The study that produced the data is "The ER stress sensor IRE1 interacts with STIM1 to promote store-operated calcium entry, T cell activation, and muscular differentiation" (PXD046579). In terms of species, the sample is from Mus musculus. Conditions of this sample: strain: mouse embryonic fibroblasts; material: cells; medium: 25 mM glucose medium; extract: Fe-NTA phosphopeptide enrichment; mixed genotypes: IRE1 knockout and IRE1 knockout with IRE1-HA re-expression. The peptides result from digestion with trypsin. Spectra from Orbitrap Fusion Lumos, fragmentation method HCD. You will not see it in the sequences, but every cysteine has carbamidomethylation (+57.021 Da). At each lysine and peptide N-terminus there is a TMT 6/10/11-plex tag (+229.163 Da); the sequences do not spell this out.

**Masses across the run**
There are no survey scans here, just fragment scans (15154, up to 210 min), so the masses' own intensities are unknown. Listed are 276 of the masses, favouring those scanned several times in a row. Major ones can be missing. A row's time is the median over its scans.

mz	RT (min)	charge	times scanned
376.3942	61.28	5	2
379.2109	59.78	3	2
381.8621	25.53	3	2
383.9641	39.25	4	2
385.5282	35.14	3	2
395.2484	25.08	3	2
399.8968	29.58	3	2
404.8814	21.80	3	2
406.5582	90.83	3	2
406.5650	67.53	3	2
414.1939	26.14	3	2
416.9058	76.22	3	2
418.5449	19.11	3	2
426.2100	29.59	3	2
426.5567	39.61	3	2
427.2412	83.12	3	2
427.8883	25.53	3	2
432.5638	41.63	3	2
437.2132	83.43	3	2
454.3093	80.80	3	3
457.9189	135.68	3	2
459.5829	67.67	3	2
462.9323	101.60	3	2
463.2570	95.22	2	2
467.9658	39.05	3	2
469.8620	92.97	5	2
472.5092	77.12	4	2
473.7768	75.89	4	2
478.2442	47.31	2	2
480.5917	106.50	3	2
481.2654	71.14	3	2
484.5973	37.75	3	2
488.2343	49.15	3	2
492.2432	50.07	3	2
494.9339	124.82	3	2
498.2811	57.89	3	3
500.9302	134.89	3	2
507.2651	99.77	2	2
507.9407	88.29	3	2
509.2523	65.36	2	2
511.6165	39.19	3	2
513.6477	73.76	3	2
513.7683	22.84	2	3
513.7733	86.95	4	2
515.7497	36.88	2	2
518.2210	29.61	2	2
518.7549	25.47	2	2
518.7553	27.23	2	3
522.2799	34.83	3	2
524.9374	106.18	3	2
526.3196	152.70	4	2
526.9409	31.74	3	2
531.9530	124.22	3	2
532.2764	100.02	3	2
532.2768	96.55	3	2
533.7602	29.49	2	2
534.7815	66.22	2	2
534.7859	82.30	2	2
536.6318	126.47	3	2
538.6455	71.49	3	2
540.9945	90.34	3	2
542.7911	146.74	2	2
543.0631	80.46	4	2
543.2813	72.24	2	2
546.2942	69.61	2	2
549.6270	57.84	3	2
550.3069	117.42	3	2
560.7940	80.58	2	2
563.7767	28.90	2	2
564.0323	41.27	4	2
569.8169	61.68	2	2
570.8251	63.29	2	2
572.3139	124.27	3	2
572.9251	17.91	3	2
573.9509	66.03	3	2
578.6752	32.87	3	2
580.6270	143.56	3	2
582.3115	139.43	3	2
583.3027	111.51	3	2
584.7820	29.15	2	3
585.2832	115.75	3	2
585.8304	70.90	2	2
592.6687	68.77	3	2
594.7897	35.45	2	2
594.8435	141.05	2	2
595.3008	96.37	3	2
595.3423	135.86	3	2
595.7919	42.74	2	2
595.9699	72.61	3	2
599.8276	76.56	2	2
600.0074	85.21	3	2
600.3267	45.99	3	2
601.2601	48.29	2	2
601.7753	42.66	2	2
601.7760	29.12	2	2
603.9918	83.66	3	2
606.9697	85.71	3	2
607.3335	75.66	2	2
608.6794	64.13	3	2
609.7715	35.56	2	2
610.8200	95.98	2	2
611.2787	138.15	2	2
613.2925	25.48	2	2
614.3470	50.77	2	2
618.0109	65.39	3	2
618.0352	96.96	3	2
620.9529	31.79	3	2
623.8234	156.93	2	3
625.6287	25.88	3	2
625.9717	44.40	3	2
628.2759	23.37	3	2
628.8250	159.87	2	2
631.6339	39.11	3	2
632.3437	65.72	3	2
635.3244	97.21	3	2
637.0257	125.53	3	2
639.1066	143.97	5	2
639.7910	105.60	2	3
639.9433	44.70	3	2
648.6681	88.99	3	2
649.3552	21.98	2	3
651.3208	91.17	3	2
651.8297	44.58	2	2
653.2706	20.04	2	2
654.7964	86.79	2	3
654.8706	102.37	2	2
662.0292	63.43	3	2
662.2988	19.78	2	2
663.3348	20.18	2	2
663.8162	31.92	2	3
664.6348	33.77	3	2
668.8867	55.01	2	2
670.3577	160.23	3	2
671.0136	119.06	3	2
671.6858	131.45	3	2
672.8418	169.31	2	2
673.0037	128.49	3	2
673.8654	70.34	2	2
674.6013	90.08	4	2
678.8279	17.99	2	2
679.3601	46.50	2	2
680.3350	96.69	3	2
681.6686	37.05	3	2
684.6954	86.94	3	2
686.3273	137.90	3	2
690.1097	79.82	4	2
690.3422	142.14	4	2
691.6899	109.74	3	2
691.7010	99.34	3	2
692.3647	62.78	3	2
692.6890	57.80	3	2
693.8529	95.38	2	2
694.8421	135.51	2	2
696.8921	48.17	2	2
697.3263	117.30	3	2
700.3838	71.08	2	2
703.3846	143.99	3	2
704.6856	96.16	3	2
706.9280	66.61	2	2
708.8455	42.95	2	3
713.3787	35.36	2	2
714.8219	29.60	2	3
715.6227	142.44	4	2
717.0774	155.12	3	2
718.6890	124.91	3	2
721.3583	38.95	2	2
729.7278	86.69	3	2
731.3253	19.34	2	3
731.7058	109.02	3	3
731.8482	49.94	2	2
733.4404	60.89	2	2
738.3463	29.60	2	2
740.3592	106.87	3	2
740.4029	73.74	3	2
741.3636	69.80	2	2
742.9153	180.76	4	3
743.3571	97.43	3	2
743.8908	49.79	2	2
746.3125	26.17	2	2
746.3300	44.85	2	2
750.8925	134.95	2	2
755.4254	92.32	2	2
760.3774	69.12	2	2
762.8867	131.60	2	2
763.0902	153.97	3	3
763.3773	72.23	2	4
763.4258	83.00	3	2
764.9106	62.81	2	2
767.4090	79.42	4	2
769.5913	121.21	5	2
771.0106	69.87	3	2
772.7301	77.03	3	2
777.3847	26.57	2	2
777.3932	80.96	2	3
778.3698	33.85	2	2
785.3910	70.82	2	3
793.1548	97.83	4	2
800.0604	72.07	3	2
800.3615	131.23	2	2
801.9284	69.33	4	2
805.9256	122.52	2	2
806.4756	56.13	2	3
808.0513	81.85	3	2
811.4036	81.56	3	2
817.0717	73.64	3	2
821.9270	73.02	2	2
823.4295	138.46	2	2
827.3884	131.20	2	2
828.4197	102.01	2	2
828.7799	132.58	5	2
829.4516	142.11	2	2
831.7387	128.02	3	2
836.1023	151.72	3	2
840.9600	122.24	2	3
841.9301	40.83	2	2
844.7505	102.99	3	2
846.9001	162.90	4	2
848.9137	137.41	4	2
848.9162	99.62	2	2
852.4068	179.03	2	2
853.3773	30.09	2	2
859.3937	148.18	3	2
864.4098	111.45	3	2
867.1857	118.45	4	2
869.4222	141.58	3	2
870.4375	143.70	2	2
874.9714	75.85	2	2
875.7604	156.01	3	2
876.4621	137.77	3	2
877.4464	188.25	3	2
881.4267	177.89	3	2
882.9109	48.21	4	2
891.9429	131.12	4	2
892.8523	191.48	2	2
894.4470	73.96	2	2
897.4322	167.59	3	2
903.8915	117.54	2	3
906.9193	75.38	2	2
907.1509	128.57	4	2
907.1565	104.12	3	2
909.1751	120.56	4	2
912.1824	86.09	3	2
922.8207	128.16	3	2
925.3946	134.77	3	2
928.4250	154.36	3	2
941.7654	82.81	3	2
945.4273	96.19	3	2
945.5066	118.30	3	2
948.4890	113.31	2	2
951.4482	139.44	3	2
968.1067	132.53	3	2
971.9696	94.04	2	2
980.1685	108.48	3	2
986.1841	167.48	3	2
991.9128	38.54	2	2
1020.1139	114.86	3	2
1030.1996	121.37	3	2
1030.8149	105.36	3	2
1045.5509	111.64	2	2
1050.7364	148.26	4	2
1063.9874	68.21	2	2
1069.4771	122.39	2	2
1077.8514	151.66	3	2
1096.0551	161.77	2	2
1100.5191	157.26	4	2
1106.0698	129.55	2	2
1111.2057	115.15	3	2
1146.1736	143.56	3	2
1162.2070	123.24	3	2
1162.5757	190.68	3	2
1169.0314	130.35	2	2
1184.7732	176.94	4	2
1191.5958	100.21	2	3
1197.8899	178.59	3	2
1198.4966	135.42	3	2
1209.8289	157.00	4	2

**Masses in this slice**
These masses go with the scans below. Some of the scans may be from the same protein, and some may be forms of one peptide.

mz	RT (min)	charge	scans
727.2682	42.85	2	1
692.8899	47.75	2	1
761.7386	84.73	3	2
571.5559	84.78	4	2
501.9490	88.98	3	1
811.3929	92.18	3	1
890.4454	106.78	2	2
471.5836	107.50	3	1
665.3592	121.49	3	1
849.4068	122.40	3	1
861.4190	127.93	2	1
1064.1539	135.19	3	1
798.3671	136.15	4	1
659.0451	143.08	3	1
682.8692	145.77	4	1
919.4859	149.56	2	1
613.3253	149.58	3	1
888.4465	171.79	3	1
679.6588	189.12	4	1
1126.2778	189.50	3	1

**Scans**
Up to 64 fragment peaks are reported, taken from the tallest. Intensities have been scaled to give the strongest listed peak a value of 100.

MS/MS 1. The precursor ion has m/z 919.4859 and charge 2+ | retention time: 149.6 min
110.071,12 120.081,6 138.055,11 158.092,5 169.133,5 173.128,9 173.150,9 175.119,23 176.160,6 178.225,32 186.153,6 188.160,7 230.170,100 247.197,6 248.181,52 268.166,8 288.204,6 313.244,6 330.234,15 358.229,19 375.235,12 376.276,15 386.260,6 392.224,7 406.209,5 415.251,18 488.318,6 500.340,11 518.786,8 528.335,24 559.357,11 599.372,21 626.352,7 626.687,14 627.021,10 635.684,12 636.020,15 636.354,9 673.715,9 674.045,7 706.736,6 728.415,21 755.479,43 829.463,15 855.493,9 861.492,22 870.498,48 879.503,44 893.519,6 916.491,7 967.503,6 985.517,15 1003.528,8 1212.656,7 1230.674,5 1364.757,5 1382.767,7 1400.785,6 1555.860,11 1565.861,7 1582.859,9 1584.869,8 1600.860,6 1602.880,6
Hits:
- QGLAETSS[Phospho]PVAISLR [95%]
From: Pericentriolar material 1 protein (Pcm1, Q9R0L6)
Fragment ions:
* 175.119 = y1
* 288.204 = y2
* 375.235 = y3
* 488.318 = y4
* 559.357 = y5
* 755.479 = y7
* 358.229 = b1
* 415.251 = b2
* 528.335 = b3
* 599.372 = b4
* 728.415 = b5
* 829.463 = b6
* 916.491 = b7
* 158.092 = y1-NH3
* 1212.656 = y12-H3PO4
* 1382.767 = y14-H3PO4
* 985.517 = b8-H3PO4
* 330.234 = a1
* 500.340 = a3
* 870.498 = precursor-H3PO4²⁺
* 268.166 = internal PVA
* 230.170 = whole tag

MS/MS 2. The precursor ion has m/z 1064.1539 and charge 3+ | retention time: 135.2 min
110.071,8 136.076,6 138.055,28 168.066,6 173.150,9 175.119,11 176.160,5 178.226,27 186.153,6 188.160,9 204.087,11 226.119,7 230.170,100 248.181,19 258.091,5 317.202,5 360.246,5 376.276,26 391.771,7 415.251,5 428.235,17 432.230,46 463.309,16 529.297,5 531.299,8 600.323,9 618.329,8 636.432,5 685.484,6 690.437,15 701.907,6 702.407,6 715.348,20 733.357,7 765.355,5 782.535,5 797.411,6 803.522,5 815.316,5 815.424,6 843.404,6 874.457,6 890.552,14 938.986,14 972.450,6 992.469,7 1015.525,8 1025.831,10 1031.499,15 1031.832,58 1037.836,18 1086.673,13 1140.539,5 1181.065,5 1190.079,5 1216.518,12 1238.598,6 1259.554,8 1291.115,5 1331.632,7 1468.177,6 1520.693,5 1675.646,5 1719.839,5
Hits:
- SDVS[Phospho]DQEEDEESERCPVSINLSK [95%]
From: Pericentriolar material 1 protein (Pcm1, Q9R0L6)
Fragment ions:
* 376.276 = y1
* 463.309 = y2
* 690.437 = y4
* 803.522 = y5
* 890.552 = y6
* 1086.673 = y8
* 701.907 = y10²⁺
* 874.457 = y13²⁺
* 938.986 = y14²⁺
* 317.202 = b1
* 432.230 = b2
* 531.299 = b3
* 1181.065 = y18-NH3²⁺
* 600.323 = b4-H3PO4
* 715.348 = b5-H3PO4
* 843.404 = b6-H3PO4
* 972.450 = b7-H3PO4
* 1216.518 = b9-H3PO4
* 1031.499 = precursor-H3PO4³⁺
* 230.170 = whole tag
* 702.407 = y10²⁺ isotope

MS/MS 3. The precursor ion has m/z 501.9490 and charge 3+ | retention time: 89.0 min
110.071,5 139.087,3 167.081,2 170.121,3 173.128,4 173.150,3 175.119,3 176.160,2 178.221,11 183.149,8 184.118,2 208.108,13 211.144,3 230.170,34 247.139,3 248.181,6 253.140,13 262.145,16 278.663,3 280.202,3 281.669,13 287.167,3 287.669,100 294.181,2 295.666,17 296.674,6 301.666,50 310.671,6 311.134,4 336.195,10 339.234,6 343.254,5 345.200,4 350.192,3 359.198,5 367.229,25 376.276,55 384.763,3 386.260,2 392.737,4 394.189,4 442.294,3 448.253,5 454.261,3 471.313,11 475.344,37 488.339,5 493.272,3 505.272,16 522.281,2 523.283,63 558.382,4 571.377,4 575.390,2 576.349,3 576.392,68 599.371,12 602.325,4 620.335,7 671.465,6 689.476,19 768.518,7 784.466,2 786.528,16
Hits:
- HSS[Phospho]PPLTVK [95%]
From: Terf1 (TRF1)-interacting nuclear factor 2 (Tinf2, A0A2I3BRL3)
Fragment ions:
* 376.276 = y1
* 475.344 = y2
* 576.392 = y3
* 689.476 = y4
* 786.528 = y5
* 442.294 = y6²⁺
* 367.229 = b1
* 184.118 = b1²⁺
* 454.261 = b2
* 311.134 = b3²⁺
* 558.382 = y3-H2O
* 671.465 = y4-H2O
* 768.518 = y5-H2O
* 384.763 = y5-H2O²⁺
* 523.283 = b3-H3PO4
* 262.145 = b3-H3PO4²⁺
* 620.335 = b4-H3PO4
* 310.671 = b4-H3PO4²⁺
* 359.198 = b5-H3PO4²⁺
* 339.234 = a1
* 183.149 = internal PL-CO
* 211.144 = internal PL
* 110.071 = immonium H
* 230.170 = whole tag

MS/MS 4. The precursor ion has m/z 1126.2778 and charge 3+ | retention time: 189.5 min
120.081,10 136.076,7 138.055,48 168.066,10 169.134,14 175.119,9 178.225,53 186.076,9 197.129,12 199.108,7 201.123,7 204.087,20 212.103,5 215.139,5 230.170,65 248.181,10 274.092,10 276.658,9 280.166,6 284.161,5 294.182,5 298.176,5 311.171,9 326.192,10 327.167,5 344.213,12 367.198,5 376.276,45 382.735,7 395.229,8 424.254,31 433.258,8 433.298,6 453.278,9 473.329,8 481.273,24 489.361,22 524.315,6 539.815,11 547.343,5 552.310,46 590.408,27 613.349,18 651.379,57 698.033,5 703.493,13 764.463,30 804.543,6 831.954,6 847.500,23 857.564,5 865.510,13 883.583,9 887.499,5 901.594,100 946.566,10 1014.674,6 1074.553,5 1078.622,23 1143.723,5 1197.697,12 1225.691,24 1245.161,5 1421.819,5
Hits:
- NHAVLTVNFPVTS[Phospho]LSQTDEIPTLTIK [35%]
- NHAVLTVNFPVTSLS[Phospho]QTDEIPTLTIK [25%]
- NHAVLTVNFPVTSLSQT[Phospho]DEIPTLTIK [20%]
- NHAVLTVNFPVT[Phospho]SLSQTDEIPTLTIK [15%]
From: Nibrin (Nbn, Q9R207)
Fragment ions under the best match:
* 376.276 = y1
* 489.361 = y2
* 590.408 = y3
* 703.493 = y4
* 804.543 = y5
* 901.594 = y6
* 1014.674 = y7
* 1143.723 = y8
* 344.213 = b1
* 481.273 = b2
* 552.310 = b3
* 276.658 = b3²⁺
* 651.379 = b4
* 326.192 = b4²⁺
* 764.463 = b5
* 382.735 = b5²⁺
* 865.510 = b6
* 433.258 = b6²⁺
* 1078.622 = b8
* 539.815 = b8²⁺
* 1225.691 = b9
* 613.349 = b9²⁺
* 1421.819 = b11
* 883.583 = y6-H2O
* 847.500 = b6-H2O
* 424.254 = b6-H2O²⁺
* 946.566 = b7-H2O
* 453.278 = a2
* 524.315 = a3
* 1197.697 = a9
* 169.134 = internal PV-CO
* 197.129 = internal PV
* 199.108 = internal PT
* 201.123 = internal TV
* 215.139 = internal LT
* 280.166 = internal PVT-H2O
* 298.176 = internal PVT
* 120.081 = immonium F
* 230.170 = whole tag

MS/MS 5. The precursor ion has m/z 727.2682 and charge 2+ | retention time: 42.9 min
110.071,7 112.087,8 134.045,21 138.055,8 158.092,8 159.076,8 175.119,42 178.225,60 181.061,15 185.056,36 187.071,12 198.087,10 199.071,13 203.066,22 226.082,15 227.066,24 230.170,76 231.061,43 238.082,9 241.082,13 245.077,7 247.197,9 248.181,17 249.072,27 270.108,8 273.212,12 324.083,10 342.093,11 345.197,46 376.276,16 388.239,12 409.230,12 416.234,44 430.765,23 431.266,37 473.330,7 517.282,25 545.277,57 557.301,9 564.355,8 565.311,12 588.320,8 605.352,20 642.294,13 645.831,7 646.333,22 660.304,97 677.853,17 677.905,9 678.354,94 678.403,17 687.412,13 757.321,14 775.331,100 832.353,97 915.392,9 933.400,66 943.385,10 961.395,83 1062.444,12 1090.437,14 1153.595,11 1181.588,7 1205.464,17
Hits:
- DAEDDGEEDDD [99%]
From: Acidic leucine-rich nuclear phosphoprotein 32 family member E (Anp32e, P97822)
Fragment ions:
* 134.045 = y1
* 249.072 = y2
* 345.197 = b1
* 416.234 = b2
* 545.277 = b3
* 660.304 = b4
* 775.331 = b5
* 832.353 = b6
* 961.395 = b7
* 1090.437 = b8
* 1205.464 = b9
* 231.061 = y2-H2O
* 642.294 = b4-H2O
* 757.321 = b5-H2O
* 943.385 = b7-H2O
* 388.239 = a2
* 517.282 = a3
* 933.400 = a7
* 1062.444 = a8
* 159.076 = internal GE-CO
* 187.071 = internal GE
* 227.066 = internal ED-H2O
* 245.077 = internal ED
* 230.170 = whole tag

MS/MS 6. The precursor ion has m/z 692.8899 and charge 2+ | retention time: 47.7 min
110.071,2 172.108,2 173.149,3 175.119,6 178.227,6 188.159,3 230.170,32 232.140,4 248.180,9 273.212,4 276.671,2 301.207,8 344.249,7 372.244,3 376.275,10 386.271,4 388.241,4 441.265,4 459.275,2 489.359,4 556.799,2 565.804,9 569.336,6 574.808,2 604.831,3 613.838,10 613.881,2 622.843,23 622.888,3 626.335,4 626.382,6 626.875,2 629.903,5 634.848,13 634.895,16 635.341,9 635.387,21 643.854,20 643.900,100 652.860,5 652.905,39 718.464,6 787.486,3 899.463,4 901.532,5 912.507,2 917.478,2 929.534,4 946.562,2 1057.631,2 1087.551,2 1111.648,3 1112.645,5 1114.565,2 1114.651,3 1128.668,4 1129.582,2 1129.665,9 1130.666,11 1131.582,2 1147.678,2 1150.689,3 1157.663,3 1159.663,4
Hits:
- RNS[Phospho]TQLK [98%]
From: Pericentriolar material 1 protein (Pcm1, Q9R0L6)
Fragment ions:
* 376.275 = y1
* 489.359 = y2
* 718.464 = y4
* 386.271 = b1
* 787.486 = y5-H3PO4
* 901.532 = y6-H3PO4
* 569.336 = b3-H3PO4
* 643.900 = precursor-H3PO4²⁺
* 230.170 = whole tag

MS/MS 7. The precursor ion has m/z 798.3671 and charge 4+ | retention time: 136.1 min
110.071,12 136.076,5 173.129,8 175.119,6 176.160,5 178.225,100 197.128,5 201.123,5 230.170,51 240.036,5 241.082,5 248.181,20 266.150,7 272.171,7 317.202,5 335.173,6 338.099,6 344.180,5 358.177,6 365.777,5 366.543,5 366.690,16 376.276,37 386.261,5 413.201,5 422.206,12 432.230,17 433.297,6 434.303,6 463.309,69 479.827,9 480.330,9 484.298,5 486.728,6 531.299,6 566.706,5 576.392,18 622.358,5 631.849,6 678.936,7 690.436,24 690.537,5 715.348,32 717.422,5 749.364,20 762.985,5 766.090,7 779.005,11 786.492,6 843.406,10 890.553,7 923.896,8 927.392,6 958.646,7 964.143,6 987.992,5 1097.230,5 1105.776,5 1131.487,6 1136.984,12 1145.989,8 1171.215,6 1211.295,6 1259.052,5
Same neutral mass as scan 2, at another charge. The peaks in common include scan 2's b1, b2, b3, y1, y2, y4 and y6.
Hits:
- SDVS[Phospho]DQEEDEESERCPVSINLSK [99%]
From: Pericentriolar material 1 protein (Pcm1, Q9R0L6)
Fragment ions:
* 376.276 = y1
* 463.309 = y2
* 576.392 = y3
* 690.436 = y4
* 890.553 = y6
* 317.202 = b1
* 432.230 = b2
* 531.299 = b3
* 786.492 = y5-NH3
* 987.992 = y15-NH3²⁺
* 715.348 = b5-H3PO4
* 843.406 = b6-H3PO4
* 923.896 = b14-H3PO4²⁺
* 1259.052 = b20-H3PO4²⁺
* 230.170 = whole tag

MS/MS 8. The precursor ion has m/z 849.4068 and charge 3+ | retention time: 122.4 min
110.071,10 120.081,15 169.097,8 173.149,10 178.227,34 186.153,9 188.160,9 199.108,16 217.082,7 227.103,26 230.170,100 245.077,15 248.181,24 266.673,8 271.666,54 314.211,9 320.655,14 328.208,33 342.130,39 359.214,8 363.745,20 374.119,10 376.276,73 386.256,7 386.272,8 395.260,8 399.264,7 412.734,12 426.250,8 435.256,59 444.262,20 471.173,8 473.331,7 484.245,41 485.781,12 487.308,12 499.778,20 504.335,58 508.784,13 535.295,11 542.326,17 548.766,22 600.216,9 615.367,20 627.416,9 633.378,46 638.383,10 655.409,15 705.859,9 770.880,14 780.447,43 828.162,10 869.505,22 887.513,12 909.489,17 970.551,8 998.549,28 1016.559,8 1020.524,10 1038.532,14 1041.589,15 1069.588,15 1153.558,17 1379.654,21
Hits:
- RSS[Phospho]LVDEAPEDEEFEQK [70%]
- RS[Phospho]SLVDEAPEDEEFEQK [30%]
From: Pericentriolar material 1 protein (Pcm1, Q9R0L6)
Fragment ions under the best match:
* 376.276 = y1
* 504.335 = y2
* 633.378 = y3
* 780.447 = y4
* 909.489 = y5
* 1038.532 = y6
* 1153.558 = y7
* 1379.654 = y9
* 386.272 = b1
* 320.655 = b3²⁺
* 484.245 = b6²⁺
* 548.766 = b7²⁺
* 487.308 = y2-NH3
* 615.367 = y3-H2O
* 1020.524 = y6-H2O
* 542.326 = b3-H3PO4
* 271.666 = b3-H3PO4²⁺
* 655.409 = b4-H3PO4
* 328.208 = b4-H3PO4²⁺
* 869.505 = b6-H3PO4
* 435.256 = b6-H3PO4²⁺
* 998.549 = b7-H3PO4
* 499.778 = b7-H3PO4²⁺
* 1069.588 = b8-H3PO4
* 535.295 = b8-H3PO4²⁺
* 705.859 = b11-H3PO4²⁺
* 169.097 = internal AP
* 199.108 = internal PE-CO
* 217.082 = internal DE-CO
* 227.103 = internal PE
* 245.077 = internal DE
* 342.130 = internal PED
* 374.119 = internal EDE
* 471.173 = internal PEDE
* 600.216 = internal PEDEE
* 120.081 = immonium F
* 230.170 = whole tag

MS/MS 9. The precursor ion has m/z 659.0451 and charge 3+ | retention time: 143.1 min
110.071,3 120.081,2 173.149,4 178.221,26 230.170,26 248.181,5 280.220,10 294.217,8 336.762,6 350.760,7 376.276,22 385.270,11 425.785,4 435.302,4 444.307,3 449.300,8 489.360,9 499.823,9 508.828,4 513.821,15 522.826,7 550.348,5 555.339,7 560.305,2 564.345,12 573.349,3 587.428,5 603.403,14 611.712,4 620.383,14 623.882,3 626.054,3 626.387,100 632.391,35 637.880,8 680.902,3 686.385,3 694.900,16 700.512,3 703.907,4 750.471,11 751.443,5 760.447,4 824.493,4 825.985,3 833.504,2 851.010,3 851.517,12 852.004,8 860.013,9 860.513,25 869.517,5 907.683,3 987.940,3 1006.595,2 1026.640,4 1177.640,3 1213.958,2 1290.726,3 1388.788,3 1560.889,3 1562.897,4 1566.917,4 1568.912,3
Hits:
- KLS[Phospho]QETFNIK [99%]
From: Nibrin (Nbn, Q9R207)
Fragment ions:
* 376.276 = y1
* 489.360 = y2
* 603.403 = y3
* 750.471 = y4
* 851.517 = y5
* 587.428 = b1
* 294.217 = b1²⁺
* 700.512 = b2
* 350.760 = b2²⁺
* 833.504 = y5-H2O
* 1177.640 = y8-H3PO4
* 1290.726 = y9-H3PO4
* 385.270 = b3-H3PO4²⁺
* 449.300 = b4-H3PO4²⁺
* 1026.640 = b5-H3PO4
* 513.821 = b5-H3PO4²⁺
* 564.345 = b6-H3PO4²⁺
* 637.880 = b7-H3PO4²⁺
* 1388.788 = b8-H3PO4
* 694.900 = b8-H3PO4²⁺
* 751.443 = b9-H3PO4²⁺
* 626.387 = precursor-H3PO4³⁺
* 120.081 = immonium F
* 230.170 = whole tag

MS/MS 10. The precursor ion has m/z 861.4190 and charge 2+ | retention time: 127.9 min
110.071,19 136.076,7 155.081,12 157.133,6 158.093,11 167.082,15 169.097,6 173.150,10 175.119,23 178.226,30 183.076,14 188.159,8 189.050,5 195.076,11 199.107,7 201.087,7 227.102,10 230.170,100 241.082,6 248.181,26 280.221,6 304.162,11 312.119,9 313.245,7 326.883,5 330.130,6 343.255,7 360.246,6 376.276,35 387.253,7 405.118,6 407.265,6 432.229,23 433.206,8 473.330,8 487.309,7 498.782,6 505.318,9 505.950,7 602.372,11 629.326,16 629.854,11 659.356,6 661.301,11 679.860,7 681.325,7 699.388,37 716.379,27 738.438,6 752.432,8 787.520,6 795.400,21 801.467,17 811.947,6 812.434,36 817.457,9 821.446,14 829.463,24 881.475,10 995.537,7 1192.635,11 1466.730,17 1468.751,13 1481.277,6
Hits:
- SDLNGLPS[Phospho]PVEER [99%]
From: Histone-lysine N-methyltransferase SETD5 (Setd5, Q5XJV7)
Fragment ions:
* 175.119 = y1
* 304.162 = y2
* 433.206 = y3
* 629.326 = y5
* 432.229 = b2
* 659.356 = b4
* 716.379 = b5
* 829.463 = b6
* 158.093 = y1-NH3
* 795.400 = y7-H3PO4
* 1192.635 = y11-H3PO4
* 995.537 = b8-H3PO4
* 801.467 = a6
* 812.434 = precursor-H3PO4²⁺
* 230.170 = whole tag

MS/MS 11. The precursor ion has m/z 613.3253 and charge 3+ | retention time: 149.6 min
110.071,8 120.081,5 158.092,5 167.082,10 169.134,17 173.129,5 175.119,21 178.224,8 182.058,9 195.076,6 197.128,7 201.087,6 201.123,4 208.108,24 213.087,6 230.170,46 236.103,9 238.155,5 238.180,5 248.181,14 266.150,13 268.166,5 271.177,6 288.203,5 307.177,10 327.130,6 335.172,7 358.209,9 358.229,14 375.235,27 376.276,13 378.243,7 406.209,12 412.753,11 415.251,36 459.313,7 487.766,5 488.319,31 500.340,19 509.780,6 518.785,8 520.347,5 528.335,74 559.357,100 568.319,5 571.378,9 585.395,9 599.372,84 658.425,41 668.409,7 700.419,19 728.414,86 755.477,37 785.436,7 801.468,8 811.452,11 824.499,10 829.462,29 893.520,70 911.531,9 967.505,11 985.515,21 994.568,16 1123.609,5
The same neutral mass as scan 1, in a different charge state and at about the same time. Shared peaks include that scan's b5, b6, y1, y2, y3, y4, y5 and y7.
Hits:
- QGLAETSS[Phospho]PVAISLR [95%]
From: Pericentriolar material 1 protein (Pcm1, Q9R0L6)
Fragment ions:
* 175.119 = y1
* 288.203 = y2
* 375.235 = y3
* 488.319 = y4
* 559.357 = y5
* 658.425 = y6
* 755.477 = y7
* 378.243 = y7²⁺
* 358.229 = b1
* 415.251 = b2
* 528.335 = b3
* 599.372 = b4
* 728.414 = b5
* 829.462 = b6
* 158.092 = y1-NH3
* 271.177 = y2-NH3
* 358.209 = y3-NH3
* 824.499 = y8-H3PO4
* 412.753 = y8-H3PO4²⁺
* 911.531 = y9-H3PO4
* 811.452 = b6-H2O
* 985.515 = b8-H3PO4
* 500.340 = a3
* 571.378 = a4
* 700.419 = a5
* 801.468 = a6
* 169.134 = internal PV-CO
* 173.129 = internal IS-CO
* 197.128 = internal PV
* 201.087 = internal AE
* 201.123 = internal IS
* 268.166 = internal PVA
* 230.170 = whole tag

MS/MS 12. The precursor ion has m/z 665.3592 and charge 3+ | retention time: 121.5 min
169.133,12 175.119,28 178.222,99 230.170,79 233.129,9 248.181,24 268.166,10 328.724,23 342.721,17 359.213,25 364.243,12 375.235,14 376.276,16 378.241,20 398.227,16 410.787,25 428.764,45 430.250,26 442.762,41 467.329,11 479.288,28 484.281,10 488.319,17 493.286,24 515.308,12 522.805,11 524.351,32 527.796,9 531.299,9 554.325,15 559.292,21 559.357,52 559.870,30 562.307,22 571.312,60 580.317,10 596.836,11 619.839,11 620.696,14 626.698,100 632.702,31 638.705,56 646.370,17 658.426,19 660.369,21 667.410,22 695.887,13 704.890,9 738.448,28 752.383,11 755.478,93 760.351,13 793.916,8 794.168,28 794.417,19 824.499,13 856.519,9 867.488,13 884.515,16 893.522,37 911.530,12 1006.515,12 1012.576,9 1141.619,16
Relative to scan 1, this peptide measures about 156.10 Da heavier. Shared peaks include scan 1's y1, y3, y4 and y5. Shifted by that mass: that scan's b4 to 755.478 (b5 here), b5 to 884.515 (b6 here).
Hits:
- RQGLAETSS[Phospho]PVAISLR [70%]
- RQGLAETS[Phospho]SPVAISLR [25%]
From: Pericentriolar material 1 protein (Pcm1, Q9R0L6)
Fragment ions under the best match:
* 175.119 = y1
* 375.235 = y3
* 488.319 = y4
* 559.357 = y5
* 658.426 = y6
* 342.721 = b4²⁺
* 755.478 = b5
* 378.241 = b5²⁺
* 884.515 = b6
* 442.762 = b6²⁺
* 493.286 = b7²⁺
* 824.499 = y8-H3PO4
* 911.530 = y9-H3PO4
* 1012.576 = y10-H3PO4
* 554.325 = b3-NH3
* 667.410 = b4-NH3
* 738.448 = b5-NH3
* 867.488 = b6-NH3
* 484.281 = b7-H2O²⁺
* 527.796 = b8-H2O²⁺
* 1141.619 = b9-H3PO4
* 571.312 = b9-H3PO4²⁺
* 619.839 = b10-H3PO4²⁺
* 704.890 = b12-H3PO4²⁺
* 856.519 = a6
* 632.702 = precursor-H3PO4³⁺
* 268.166 = internal PVA
* 230.170 = whole tag

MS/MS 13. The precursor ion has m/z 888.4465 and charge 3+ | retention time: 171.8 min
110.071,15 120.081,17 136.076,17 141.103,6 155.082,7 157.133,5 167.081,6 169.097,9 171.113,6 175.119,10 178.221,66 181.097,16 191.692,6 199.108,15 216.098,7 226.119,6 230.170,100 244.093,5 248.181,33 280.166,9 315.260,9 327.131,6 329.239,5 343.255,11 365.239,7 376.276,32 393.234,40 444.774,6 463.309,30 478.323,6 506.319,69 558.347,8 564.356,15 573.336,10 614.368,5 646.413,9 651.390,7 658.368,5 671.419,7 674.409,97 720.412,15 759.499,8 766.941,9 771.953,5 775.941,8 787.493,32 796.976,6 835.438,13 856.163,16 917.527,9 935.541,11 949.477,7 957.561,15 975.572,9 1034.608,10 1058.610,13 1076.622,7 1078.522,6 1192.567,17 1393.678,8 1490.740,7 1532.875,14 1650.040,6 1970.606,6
Hits:
- YLPAITSTPTVNENDS[Phospho]STSK [90%]
- YLPAITSTPTVNENDSS[Phospho]TSK [5%]
From: Pericentriolar material 1 protein (Pcm1, Q9R0L6)
Fragment ions under the best match:
* 376.276 = y1
* 463.309 = y2
* 564.356 = y3
* 651.390 = y4
* 393.234 = b1
* 506.319 = b2
* 674.409 = b4
* 787.493 = b5
* 975.572 = b7
* 1076.622 = b8
* 720.412 = y5-H3PO4
* 835.438 = y6-H3PO4
* 949.477 = y7-H3PO4
* 1078.522 = y8-H3PO4
* 1192.567 = y9-H3PO4
* 957.561 = b7-H2O
* 1058.610 = b8-H2O
* 365.239 = a1
* 478.323 = a2
* 646.413 = a4
* 759.499 = a5
* 141.103 = internal PA-CO
* 169.097 = internal PA
* 171.113 = internal TP-CO
* 181.097 = internal TP-H2O
* 199.108 = internal TP
* 216.098 = internal NE-CO
* 244.093 = internal NE
* 136.076 = immonium Y
* 230.170 = whole tag

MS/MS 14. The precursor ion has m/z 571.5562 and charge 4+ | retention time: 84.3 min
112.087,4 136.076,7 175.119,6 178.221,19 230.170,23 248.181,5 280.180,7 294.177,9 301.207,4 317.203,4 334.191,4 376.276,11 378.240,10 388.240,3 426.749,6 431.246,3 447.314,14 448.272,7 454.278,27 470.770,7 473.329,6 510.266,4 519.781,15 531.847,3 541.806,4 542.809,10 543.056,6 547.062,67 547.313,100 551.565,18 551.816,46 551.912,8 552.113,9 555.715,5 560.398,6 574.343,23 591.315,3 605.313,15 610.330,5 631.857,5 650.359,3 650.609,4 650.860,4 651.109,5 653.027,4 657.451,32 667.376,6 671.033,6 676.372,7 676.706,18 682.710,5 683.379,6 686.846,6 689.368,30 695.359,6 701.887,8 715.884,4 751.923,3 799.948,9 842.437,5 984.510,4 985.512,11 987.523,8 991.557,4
Hits:
- SNRPVS[Phospho]ADGNYRPLAK [99%]
From: Pericentriolar material 1 protein (Pcm1, Q9R0L6)
Fragment ions:
* 376.276 = y1
* 447.314 = y2
* 560.398 = y3
* 657.451 = y4
* 574.343 = y8²⁺
* 631.857 = y9²⁺
* 667.376 = y10²⁺
* 317.203 = b1
* 431.246 = b2
* 294.177 = b3²⁺
* 701.887 = y11-H3PO4²⁺
* 799.948 = y13-H3PO4²⁺
* 334.191 = b4-NH3²⁺
* 426.749 = b6-H3PO4²⁺
* 519.781 = b8-H3PO4²⁺
* 605.313 = b10-H3PO4²⁺
* 686.846 = b11-H3PO4²⁺
* 547.062 = precursor-H3PO4⁴⁺
* 112.087 = immonium R-NH3
* 136.076 = immonium Y
* 230.170 = whole tag
* 547.313 = precursor-H3PO4⁴⁺ isotope

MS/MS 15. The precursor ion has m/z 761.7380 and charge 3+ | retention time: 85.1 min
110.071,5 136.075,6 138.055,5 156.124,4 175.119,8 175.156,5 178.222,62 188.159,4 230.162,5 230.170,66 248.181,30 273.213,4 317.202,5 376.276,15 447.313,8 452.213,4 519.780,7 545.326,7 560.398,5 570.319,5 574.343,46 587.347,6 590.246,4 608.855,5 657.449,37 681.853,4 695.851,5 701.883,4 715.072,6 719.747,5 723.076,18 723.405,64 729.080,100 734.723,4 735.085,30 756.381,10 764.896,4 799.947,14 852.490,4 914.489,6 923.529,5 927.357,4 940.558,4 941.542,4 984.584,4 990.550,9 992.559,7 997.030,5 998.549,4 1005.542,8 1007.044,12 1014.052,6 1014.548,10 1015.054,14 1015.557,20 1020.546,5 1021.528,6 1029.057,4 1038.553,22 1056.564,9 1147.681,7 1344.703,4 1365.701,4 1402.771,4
The same neutral mass as scan 14, in a different charge state. Shared peaks include scan 14's b1, y1, y2, y3, y4 and y8²⁺.
Hits:
- SNRPVS[Phospho]ADGNYRPLAK [99%]
From: Pericentriolar material 1 protein (Pcm1, Q9R0L6)
Fragment ions:
* 376.276 = y1
* 447.313 = y2
* 560.398 = y3
* 657.449 = y4
* 1147.681 = y8
* 574.343 = y8²⁺
* 317.202 = b1
* 587.347 = b3
* 1402.771 = y11-H3PO4
* 701.883 = y11-H3PO4²⁺
* 799.947 = y13-H3PO4²⁺
* 570.319 = b3-NH3
* 852.490 = b6-H3PO4
* 923.529 = b7-H3PO4
* 1038.553 = b8-H3PO4
* 519.780 = b8-H3PO4²⁺
* 764.896 = b12-H3PO4²⁺
* 729.080 = precursor-H3PO4³⁺
* 136.075 = immonium Y
* 230.170 = whole tag

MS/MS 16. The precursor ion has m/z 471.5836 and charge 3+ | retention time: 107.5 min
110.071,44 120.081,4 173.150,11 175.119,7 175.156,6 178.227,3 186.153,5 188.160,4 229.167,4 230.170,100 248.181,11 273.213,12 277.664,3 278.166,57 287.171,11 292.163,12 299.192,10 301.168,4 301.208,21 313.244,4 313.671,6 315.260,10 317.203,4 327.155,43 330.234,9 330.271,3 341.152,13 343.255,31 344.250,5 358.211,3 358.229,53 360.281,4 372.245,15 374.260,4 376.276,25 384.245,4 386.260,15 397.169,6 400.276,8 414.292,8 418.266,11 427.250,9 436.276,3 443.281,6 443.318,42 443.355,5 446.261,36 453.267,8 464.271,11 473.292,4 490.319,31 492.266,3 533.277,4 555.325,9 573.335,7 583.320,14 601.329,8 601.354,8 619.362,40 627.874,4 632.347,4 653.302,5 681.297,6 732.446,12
Hits:
- S[Phospho]FHIENK [99%]
From: Kinesin-like protein KIF16B (Kif16b, B1AVY7)
Fragment ions:
* 376.276 = y1
* 490.319 = y2
* 619.362 = y3
* 732.446 = y4
* 397.169 = b1
* 681.297 = b3
* 341.152 = b3²⁺
* 473.292 = y2-NH3
* 601.354 = y3-H2O
* 358.211 = y4-NH3²⁺
* 446.261 = b2-H3PO4
* 583.320 = b3-H3PO4
* 292.163 = b3-H3PO4²⁺
* 653.302 = a3
* 110.071 = immonium H
* 120.081 = immonium F
* 230.170 = whole tag

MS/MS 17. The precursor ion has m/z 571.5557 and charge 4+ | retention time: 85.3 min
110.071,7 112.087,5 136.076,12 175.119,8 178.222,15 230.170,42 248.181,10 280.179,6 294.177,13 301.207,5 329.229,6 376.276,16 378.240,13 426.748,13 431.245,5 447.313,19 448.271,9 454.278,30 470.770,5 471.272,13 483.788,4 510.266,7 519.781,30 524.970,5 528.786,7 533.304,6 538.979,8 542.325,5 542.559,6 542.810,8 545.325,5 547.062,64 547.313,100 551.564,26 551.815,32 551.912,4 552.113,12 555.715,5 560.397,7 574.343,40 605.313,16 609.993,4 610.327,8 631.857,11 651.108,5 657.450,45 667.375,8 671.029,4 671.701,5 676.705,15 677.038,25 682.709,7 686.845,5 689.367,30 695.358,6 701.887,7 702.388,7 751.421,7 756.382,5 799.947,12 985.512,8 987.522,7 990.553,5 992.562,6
The same neutral mass as scan 15, in a different charge state and at about the same time. Shared peaks include scan 15's y1, y2, y3, y4 and y8²⁺.
Hits:
- SNRPVS[Phospho]ADGNYRPLAK [99%]
From: Pericentriolar material 1 protein (Pcm1, Q9R0L6)
Fragment ions:
* 376.276 = y1
* 447.313 = y2
* 560.397 = y3
* 657.450 = y4
* 329.229 = y4²⁺
* 574.343 = y8²⁺
* 631.857 = y9²⁺
* 667.375 = y10²⁺
* 431.245 = b2
* 294.177 = b3²⁺
* 701.887 = y11-H3PO4²⁺
* 751.421 = y12-H3PO4²⁺
* 799.947 = y13-H3PO4²⁺
* 426.748 = b6-H3PO4²⁺
* 519.781 = b8-H3PO4²⁺
* 605.313 = b10-H3PO4²⁺
* 686.845 = b11-H3PO4²⁺
* 547.062 = precursor-H3PO4⁴⁺
* 112.087 = immonium R-NH3
* 136.076 = immonium Y
* 230.170 = whole tag
* 547.313 = precursor-H3PO4⁴⁺ isotope
* 702.388 = y11-H3PO4²⁺ isotope

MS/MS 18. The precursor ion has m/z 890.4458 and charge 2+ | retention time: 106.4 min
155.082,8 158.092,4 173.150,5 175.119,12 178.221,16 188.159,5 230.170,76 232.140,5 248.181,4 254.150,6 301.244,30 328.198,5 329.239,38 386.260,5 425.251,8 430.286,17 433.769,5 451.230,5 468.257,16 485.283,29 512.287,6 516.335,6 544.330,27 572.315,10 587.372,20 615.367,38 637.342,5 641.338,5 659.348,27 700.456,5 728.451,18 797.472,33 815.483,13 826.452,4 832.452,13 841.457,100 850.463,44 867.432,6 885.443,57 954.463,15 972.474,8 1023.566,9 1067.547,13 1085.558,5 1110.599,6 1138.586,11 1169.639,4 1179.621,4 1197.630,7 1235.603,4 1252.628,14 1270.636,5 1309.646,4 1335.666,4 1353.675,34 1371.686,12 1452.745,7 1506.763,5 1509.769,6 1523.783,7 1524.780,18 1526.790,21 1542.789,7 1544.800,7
Hits:
- VTNAIS[Phospho]PESSPGVGR [99%]
From: Pericentriolar material 1 protein (Pcm1, Q9R0L6)
Fragment ions:
* 175.119 = y1
* 232.140 = y2
* 485.283 = y5
* 572.315 = y6
* 659.348 = y7
* 885.443 = y9
* 329.239 = b1
* 430.286 = b2
* 544.330 = b3
* 615.367 = b4
* 728.451 = b5
* 158.092 = y1-NH3
* 468.257 = y5-NH3
* 641.338 = y7-H2O
* 867.432 = y9-H2O
* 954.463 = y10-H3PO4
* 1067.547 = y11-H3PO4
* 1138.586 = y12-H3PO4
* 1252.628 = y13-H3PO4
* 1353.675 = y14-H3PO4
* 797.472 = b6-H3PO4
* 1023.566 = b8-H3PO4
* 1110.599 = b9-H3PO4
* 1197.630 = b10-H3PO4
* 301.244 = a1
* 516.335 = a3
* 587.372 = a4
* 700.456 = a5
* 841.457 = precursor-H3PO4²⁺
* 155.082 = internal PG
* 254.150 = internal PGV
* 230.170 = whole tag

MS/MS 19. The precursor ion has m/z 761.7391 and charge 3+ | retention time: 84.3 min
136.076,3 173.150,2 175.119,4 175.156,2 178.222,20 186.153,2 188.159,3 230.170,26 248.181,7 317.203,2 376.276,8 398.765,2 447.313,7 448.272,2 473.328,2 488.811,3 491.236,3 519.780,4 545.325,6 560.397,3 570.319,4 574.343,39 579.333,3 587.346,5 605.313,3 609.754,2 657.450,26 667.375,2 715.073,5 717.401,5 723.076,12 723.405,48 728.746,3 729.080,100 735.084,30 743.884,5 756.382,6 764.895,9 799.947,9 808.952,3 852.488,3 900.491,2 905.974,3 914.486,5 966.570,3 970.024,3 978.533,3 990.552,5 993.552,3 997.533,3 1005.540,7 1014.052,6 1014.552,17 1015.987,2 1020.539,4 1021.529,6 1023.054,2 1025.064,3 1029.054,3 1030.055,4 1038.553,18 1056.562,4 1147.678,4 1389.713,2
Same neutral mass as scan 14, in a different charge state and at about the same time. Shared peaks include that scan's b1, y1, y2, y3, y4, y8²⁺ and y10²⁺.
Hits:
- SNRPVS[Phospho]ADGNYRPLAK [99%]
From: Pericentriolar material 1 protein (Pcm1, Q9R0L6)
Fragment ions:
* 376.276 = y1
* 447.313 = y2
* 560.397 = y3
* 657.450 = y4
* 488.811 = y6²⁺
* 1147.678 = y8
* 574.343 = y8²⁺
* 667.375 = y10²⁺
* 317.203 = b1
* 587.346 = b3
* 398.765 = y5-NH3²⁺
* 799.947 = y13-H3PO4²⁺
* 570.319 = b3-NH3
* 852.488 = b6-H3PO4
* 1038.553 = b8-H3PO4
* 519.780 = b8-H3PO4²⁺
* 605.313 = b10-H3PO4²⁺
* 764.895 = b12-H3PO4²⁺
* 729.080 = precursor-H3PO4³⁺
* 491.236 = internal GNYR
* 136.076 = immonium Y
* 230.170 = whole tag

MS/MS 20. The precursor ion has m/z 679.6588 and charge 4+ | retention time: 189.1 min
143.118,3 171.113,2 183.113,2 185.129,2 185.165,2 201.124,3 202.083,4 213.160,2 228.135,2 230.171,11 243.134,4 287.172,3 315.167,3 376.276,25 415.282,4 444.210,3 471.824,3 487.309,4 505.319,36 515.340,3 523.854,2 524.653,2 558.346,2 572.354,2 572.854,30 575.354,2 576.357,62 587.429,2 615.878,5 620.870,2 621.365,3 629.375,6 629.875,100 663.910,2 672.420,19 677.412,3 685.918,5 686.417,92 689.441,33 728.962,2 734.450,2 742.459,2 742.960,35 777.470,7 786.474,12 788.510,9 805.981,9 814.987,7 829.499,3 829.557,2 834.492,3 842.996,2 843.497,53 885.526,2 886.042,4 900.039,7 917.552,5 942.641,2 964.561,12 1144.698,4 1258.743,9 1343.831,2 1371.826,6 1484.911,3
Hits:
- KLELSDNIISGGLEVLAEK [99%]
From: Acidic leucine-rich nuclear phosphoprotein 32 family member E (Anp32e, P97822)
Fragment ions:
* 376.276 = y1
* 505.319 = y2
* 576.357 = y3
* 689.441 = y4
* 788.510 = y5
* 917.552 = y6
* 587.429 = b1
* 829.557 = b3
* 415.282 = b3²⁺
* 942.641 = b4
* 471.824 = b4²⁺
* 515.340 = b5²⁺
* 1144.698 = b6
* 572.854 = b6²⁺
* 1258.743 = b7
* 629.875 = b7²⁺
* 1371.826 = b8
* 686.417 = b8²⁺
* 1484.911 = b9
* 742.960 = b9²⁺
* 786.474 = b10²⁺
* 814.987 = b11²⁺
* 843.497 = b12²⁺
* 900.039 = b13²⁺
* 964.561 = b14²⁺
* 487.309 = y2-H2O
* 558.346 = y3-H2O
* 672.420 = y4-NH3
* 620.870 = b7-H2O²⁺
* 621.365 = b7-NH3²⁺
* 677.412 = b8-H2O²⁺
* 734.450 = b9-NH3²⁺
* 777.470 = b10-H2O²⁺
* 805.981 = b11-H2O²⁺
* 834.492 = b12-H2O²⁺
* 1343.831 = a8
* 143.118 = internal GL-CO
* 171.113 = internal GL
* 183.113 = internal LS-H2O
* 185.129 = internal LA
* 185.165 = internal VL-CO
* 201.124 = internal LS
* 202.083 = internal SGG
* 213.160 = internal VL
* 228.135 = internal NI
* 243.134 = internal LE
* 315.167 = internal ISGG
* 230.171 = whole tag

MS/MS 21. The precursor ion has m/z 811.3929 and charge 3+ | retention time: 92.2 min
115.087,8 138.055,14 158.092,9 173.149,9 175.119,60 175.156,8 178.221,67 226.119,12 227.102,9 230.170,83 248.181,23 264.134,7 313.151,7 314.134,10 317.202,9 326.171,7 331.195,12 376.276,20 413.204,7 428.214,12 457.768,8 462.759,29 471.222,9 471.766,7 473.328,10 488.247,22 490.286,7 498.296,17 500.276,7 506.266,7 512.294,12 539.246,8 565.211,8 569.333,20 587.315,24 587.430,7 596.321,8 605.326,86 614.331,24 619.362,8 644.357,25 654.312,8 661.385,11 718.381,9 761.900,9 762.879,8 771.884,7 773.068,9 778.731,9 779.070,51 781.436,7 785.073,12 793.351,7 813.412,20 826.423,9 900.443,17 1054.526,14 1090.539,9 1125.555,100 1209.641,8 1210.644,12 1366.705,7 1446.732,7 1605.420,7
Hits:
- SSTRPPS[Phospho]VADPQSPEVPTDR [99%]
From: WW domain binding protein 1-like (Wbp1l, Q8BGW2)
Fragment ions:
* 175.119 = y1
* 488.247 = y4
* 587.315 = y5
* 813.412 = y7
* 900.443 = y8
* 1125.555 = y10
* 317.202 = b1
* 661.385 = b4
* 331.195 = b4²⁺
* 654.312 = b10²⁺
* 158.092 = y1-NH3
* 471.222 = y4-NH3
* 644.357 = b4-NH3
* 462.759 = b7-H3PO4²⁺
* 512.294 = b8-H3PO4²⁺
* 1209.641 = b10-H3PO4
* 605.326 = b10-H3PO4²⁺
* 778.731 = precursor-H3PO4³⁺
* 226.119 = internal PQ
* 227.102 = internal PE
* 313.151 = internal PQS
* 314.134 = internal SPE
* 326.171 = internal PEV
* 413.204 = internal SPEV
* 539.246 = internal PQSPE
* 230.170 = whole tag

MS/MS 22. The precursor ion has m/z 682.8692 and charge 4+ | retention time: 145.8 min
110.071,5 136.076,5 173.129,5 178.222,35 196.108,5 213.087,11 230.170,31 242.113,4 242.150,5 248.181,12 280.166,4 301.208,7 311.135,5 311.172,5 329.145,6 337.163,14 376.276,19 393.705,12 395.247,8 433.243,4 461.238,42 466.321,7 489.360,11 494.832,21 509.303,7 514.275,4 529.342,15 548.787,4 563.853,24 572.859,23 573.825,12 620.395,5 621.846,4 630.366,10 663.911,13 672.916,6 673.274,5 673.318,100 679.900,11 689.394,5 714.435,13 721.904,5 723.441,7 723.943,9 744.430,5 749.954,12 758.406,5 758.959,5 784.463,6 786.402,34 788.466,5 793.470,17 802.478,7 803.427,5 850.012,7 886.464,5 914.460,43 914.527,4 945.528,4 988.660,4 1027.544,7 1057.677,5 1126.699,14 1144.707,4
Hits:
- ACPDLQLSATSISS[Phospho]GPTKK [98%]
From: Pericentriolar material 1 protein (Pcm1, Q9R0L6)
Fragment ions:
* 376.276 = y1
* 466.321 = y4²⁺
* 988.660 = y5
* 494.832 = y5²⁺
* 621.846 = y7²⁺
* 721.904 = y9²⁺
* 301.208 = b1
* 461.238 = b2
* 673.318 = b4
* 786.402 = b5
* 914.460 = b6
* 1027.544 = b7
* 1057.677 = y6-H3PO4
* 529.342 = y6-H3PO4²⁺
* 1144.707 = y7-H3PO4
* 572.859 = y7-H3PO4²⁺
* 672.916 = y9-H3PO4²⁺
* 723.441 = y10-H3PO4²⁺
* 758.959 = y11-H3PO4²⁺
* 802.478 = y12-H3PO4²⁺
* 433.243 = a2
* 758.406 = a5
* 886.464 = a6
* 213.087 = internal PD
* 242.150 = internal LQ
* 230.170 = whole tag
* 723.943 = y10-H3PO4²⁺ isotope

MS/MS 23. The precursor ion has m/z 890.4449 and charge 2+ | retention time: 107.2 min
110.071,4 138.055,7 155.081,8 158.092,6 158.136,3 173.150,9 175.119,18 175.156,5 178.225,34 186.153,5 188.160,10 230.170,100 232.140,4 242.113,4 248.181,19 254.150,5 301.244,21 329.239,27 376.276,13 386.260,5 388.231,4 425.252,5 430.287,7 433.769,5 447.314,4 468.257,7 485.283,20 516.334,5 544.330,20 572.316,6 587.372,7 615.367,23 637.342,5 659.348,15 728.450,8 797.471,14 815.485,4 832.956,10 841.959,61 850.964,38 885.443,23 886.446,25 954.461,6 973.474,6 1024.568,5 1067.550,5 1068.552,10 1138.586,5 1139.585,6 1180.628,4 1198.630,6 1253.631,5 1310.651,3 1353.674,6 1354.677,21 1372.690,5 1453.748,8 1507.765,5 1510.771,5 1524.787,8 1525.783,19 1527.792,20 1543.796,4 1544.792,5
The same precursor as scan 18. Shared peaks include scan 18's b4, b5, y1, y2, y5, y6, y7 and y9.
Hits:
- VTNAIS[Phospho]PESSPGVGR [99%]
From: Pericentriolar material 1 protein (Pcm1, Q9R0L6)
Fragment ions:
* 175.119 = y1
* 232.140 = y2
* 388.231 = y4
* 485.283 = y5
* 572.316 = y6
* 659.348 = y7
* 885.443 = y9
* 329.239 = b1
* 430.287 = b2
* 544.330 = b3
* 615.367 = b4
* 728.450 = b5
* 158.092 = y1-NH3
* 468.257 = y5-NH3
* 954.461 = y10-H3PO4
* 1067.550 = y11-H3PO4
* 1138.586 = y12-H3PO4
* 1353.674 = y14-H3PO4
* 797.471 = b6-H3PO4
* 301.244 = a1
* 516.334 = a3
* 587.372 = a4
* 242.113 = internal SPG
* 254.150 = internal PGV
* 230.170 = whole tag
* 886.446 = y9 isotope
* 1139.585 = y12-H3PO4 isotope

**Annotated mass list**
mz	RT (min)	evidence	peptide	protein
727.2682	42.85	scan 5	DAEDDGEEDDD	Anp32e
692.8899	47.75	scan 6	RNS[Phospho]TQLK	Pcm1
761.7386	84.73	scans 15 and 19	SNRPVS[Phospho]ADGNYRPLAK	Pcm1
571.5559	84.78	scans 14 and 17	SNRPVS[Phospho]ADGNYRPLAK	Pcm1
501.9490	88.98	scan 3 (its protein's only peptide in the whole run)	HSS[Phospho]PPLTVK	Tinf2 (rests on one peptide)
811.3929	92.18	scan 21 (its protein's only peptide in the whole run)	SSTRPPS[Phospho]VADPQSPEVPTDR	Wbp1l (rests on one peptide)
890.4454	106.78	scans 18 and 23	VTNAIS[Phospho]PESSPGVGR	Pcm1
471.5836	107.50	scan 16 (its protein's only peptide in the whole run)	S[Phospho]FHIENK	Kif16b (rests on one peptide)
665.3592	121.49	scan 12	RQGLAETSS[Phospho]PVAISLR (site uncertain)	Pcm1
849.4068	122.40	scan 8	RSS[Phospho]LVDEAPEDEEFEQK (site uncertain)	Pcm1
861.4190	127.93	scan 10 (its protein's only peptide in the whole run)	SDLNGLPS[Phospho]PVEER	Setd5 (rests on one peptide)
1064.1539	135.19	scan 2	SDVS[Phospho]DQEEDEESERCPVSINLSK	Pcm1
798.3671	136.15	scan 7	SDVS[Phospho]DQEEDEESERCPVSINLSK	Pcm1
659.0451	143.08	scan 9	KLS[Phospho]QETFNIK	Nbn
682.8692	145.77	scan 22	ACPDLQLSATSISS[Phospho]GPTKK	Pcm1
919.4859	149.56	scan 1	QGLAETSS[Phospho]PVAISLR	Pcm1
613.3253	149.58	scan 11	QGLAETSS[Phospho]PVAISLR	Pcm1
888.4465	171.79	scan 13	YLPAITSTPTVNENDS[Phospho]STSK (site uncertain)	Pcm1
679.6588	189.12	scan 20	KLELSDNIISGGLEVLAEK	Anp32e
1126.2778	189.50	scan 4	NHAVLTVNFPVTS[Phospho]LSQTDEIPTLTIK (site uncertain)	Nbn

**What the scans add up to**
- Scans 1, 2, 6, 7, 8, 11, 12, 13, 14, 15, 17, 18, 19, 22 and 23: 9 peptides of Pericentriolar material 1 protein (Pcm1, Q9R0L6). These scans cover residues 60-74, 643-659, 767-805, 851-866, 952-967, 1299-1305 and 1766-1788 of its 2025 residues.
- Scans 4 and 9: 2 peptides of Nibrin (Nbn, Q9R207). These scans cover residues 44-69 and 396-405 of its 751 residues.
- Scans 5 and 20: 2 peptides of Acidic leucine-rich nuclear phosphoprotein 32 family member E (Anp32e, P97822). These scans cover residues 68-86 and 250-260 of its 260 residues.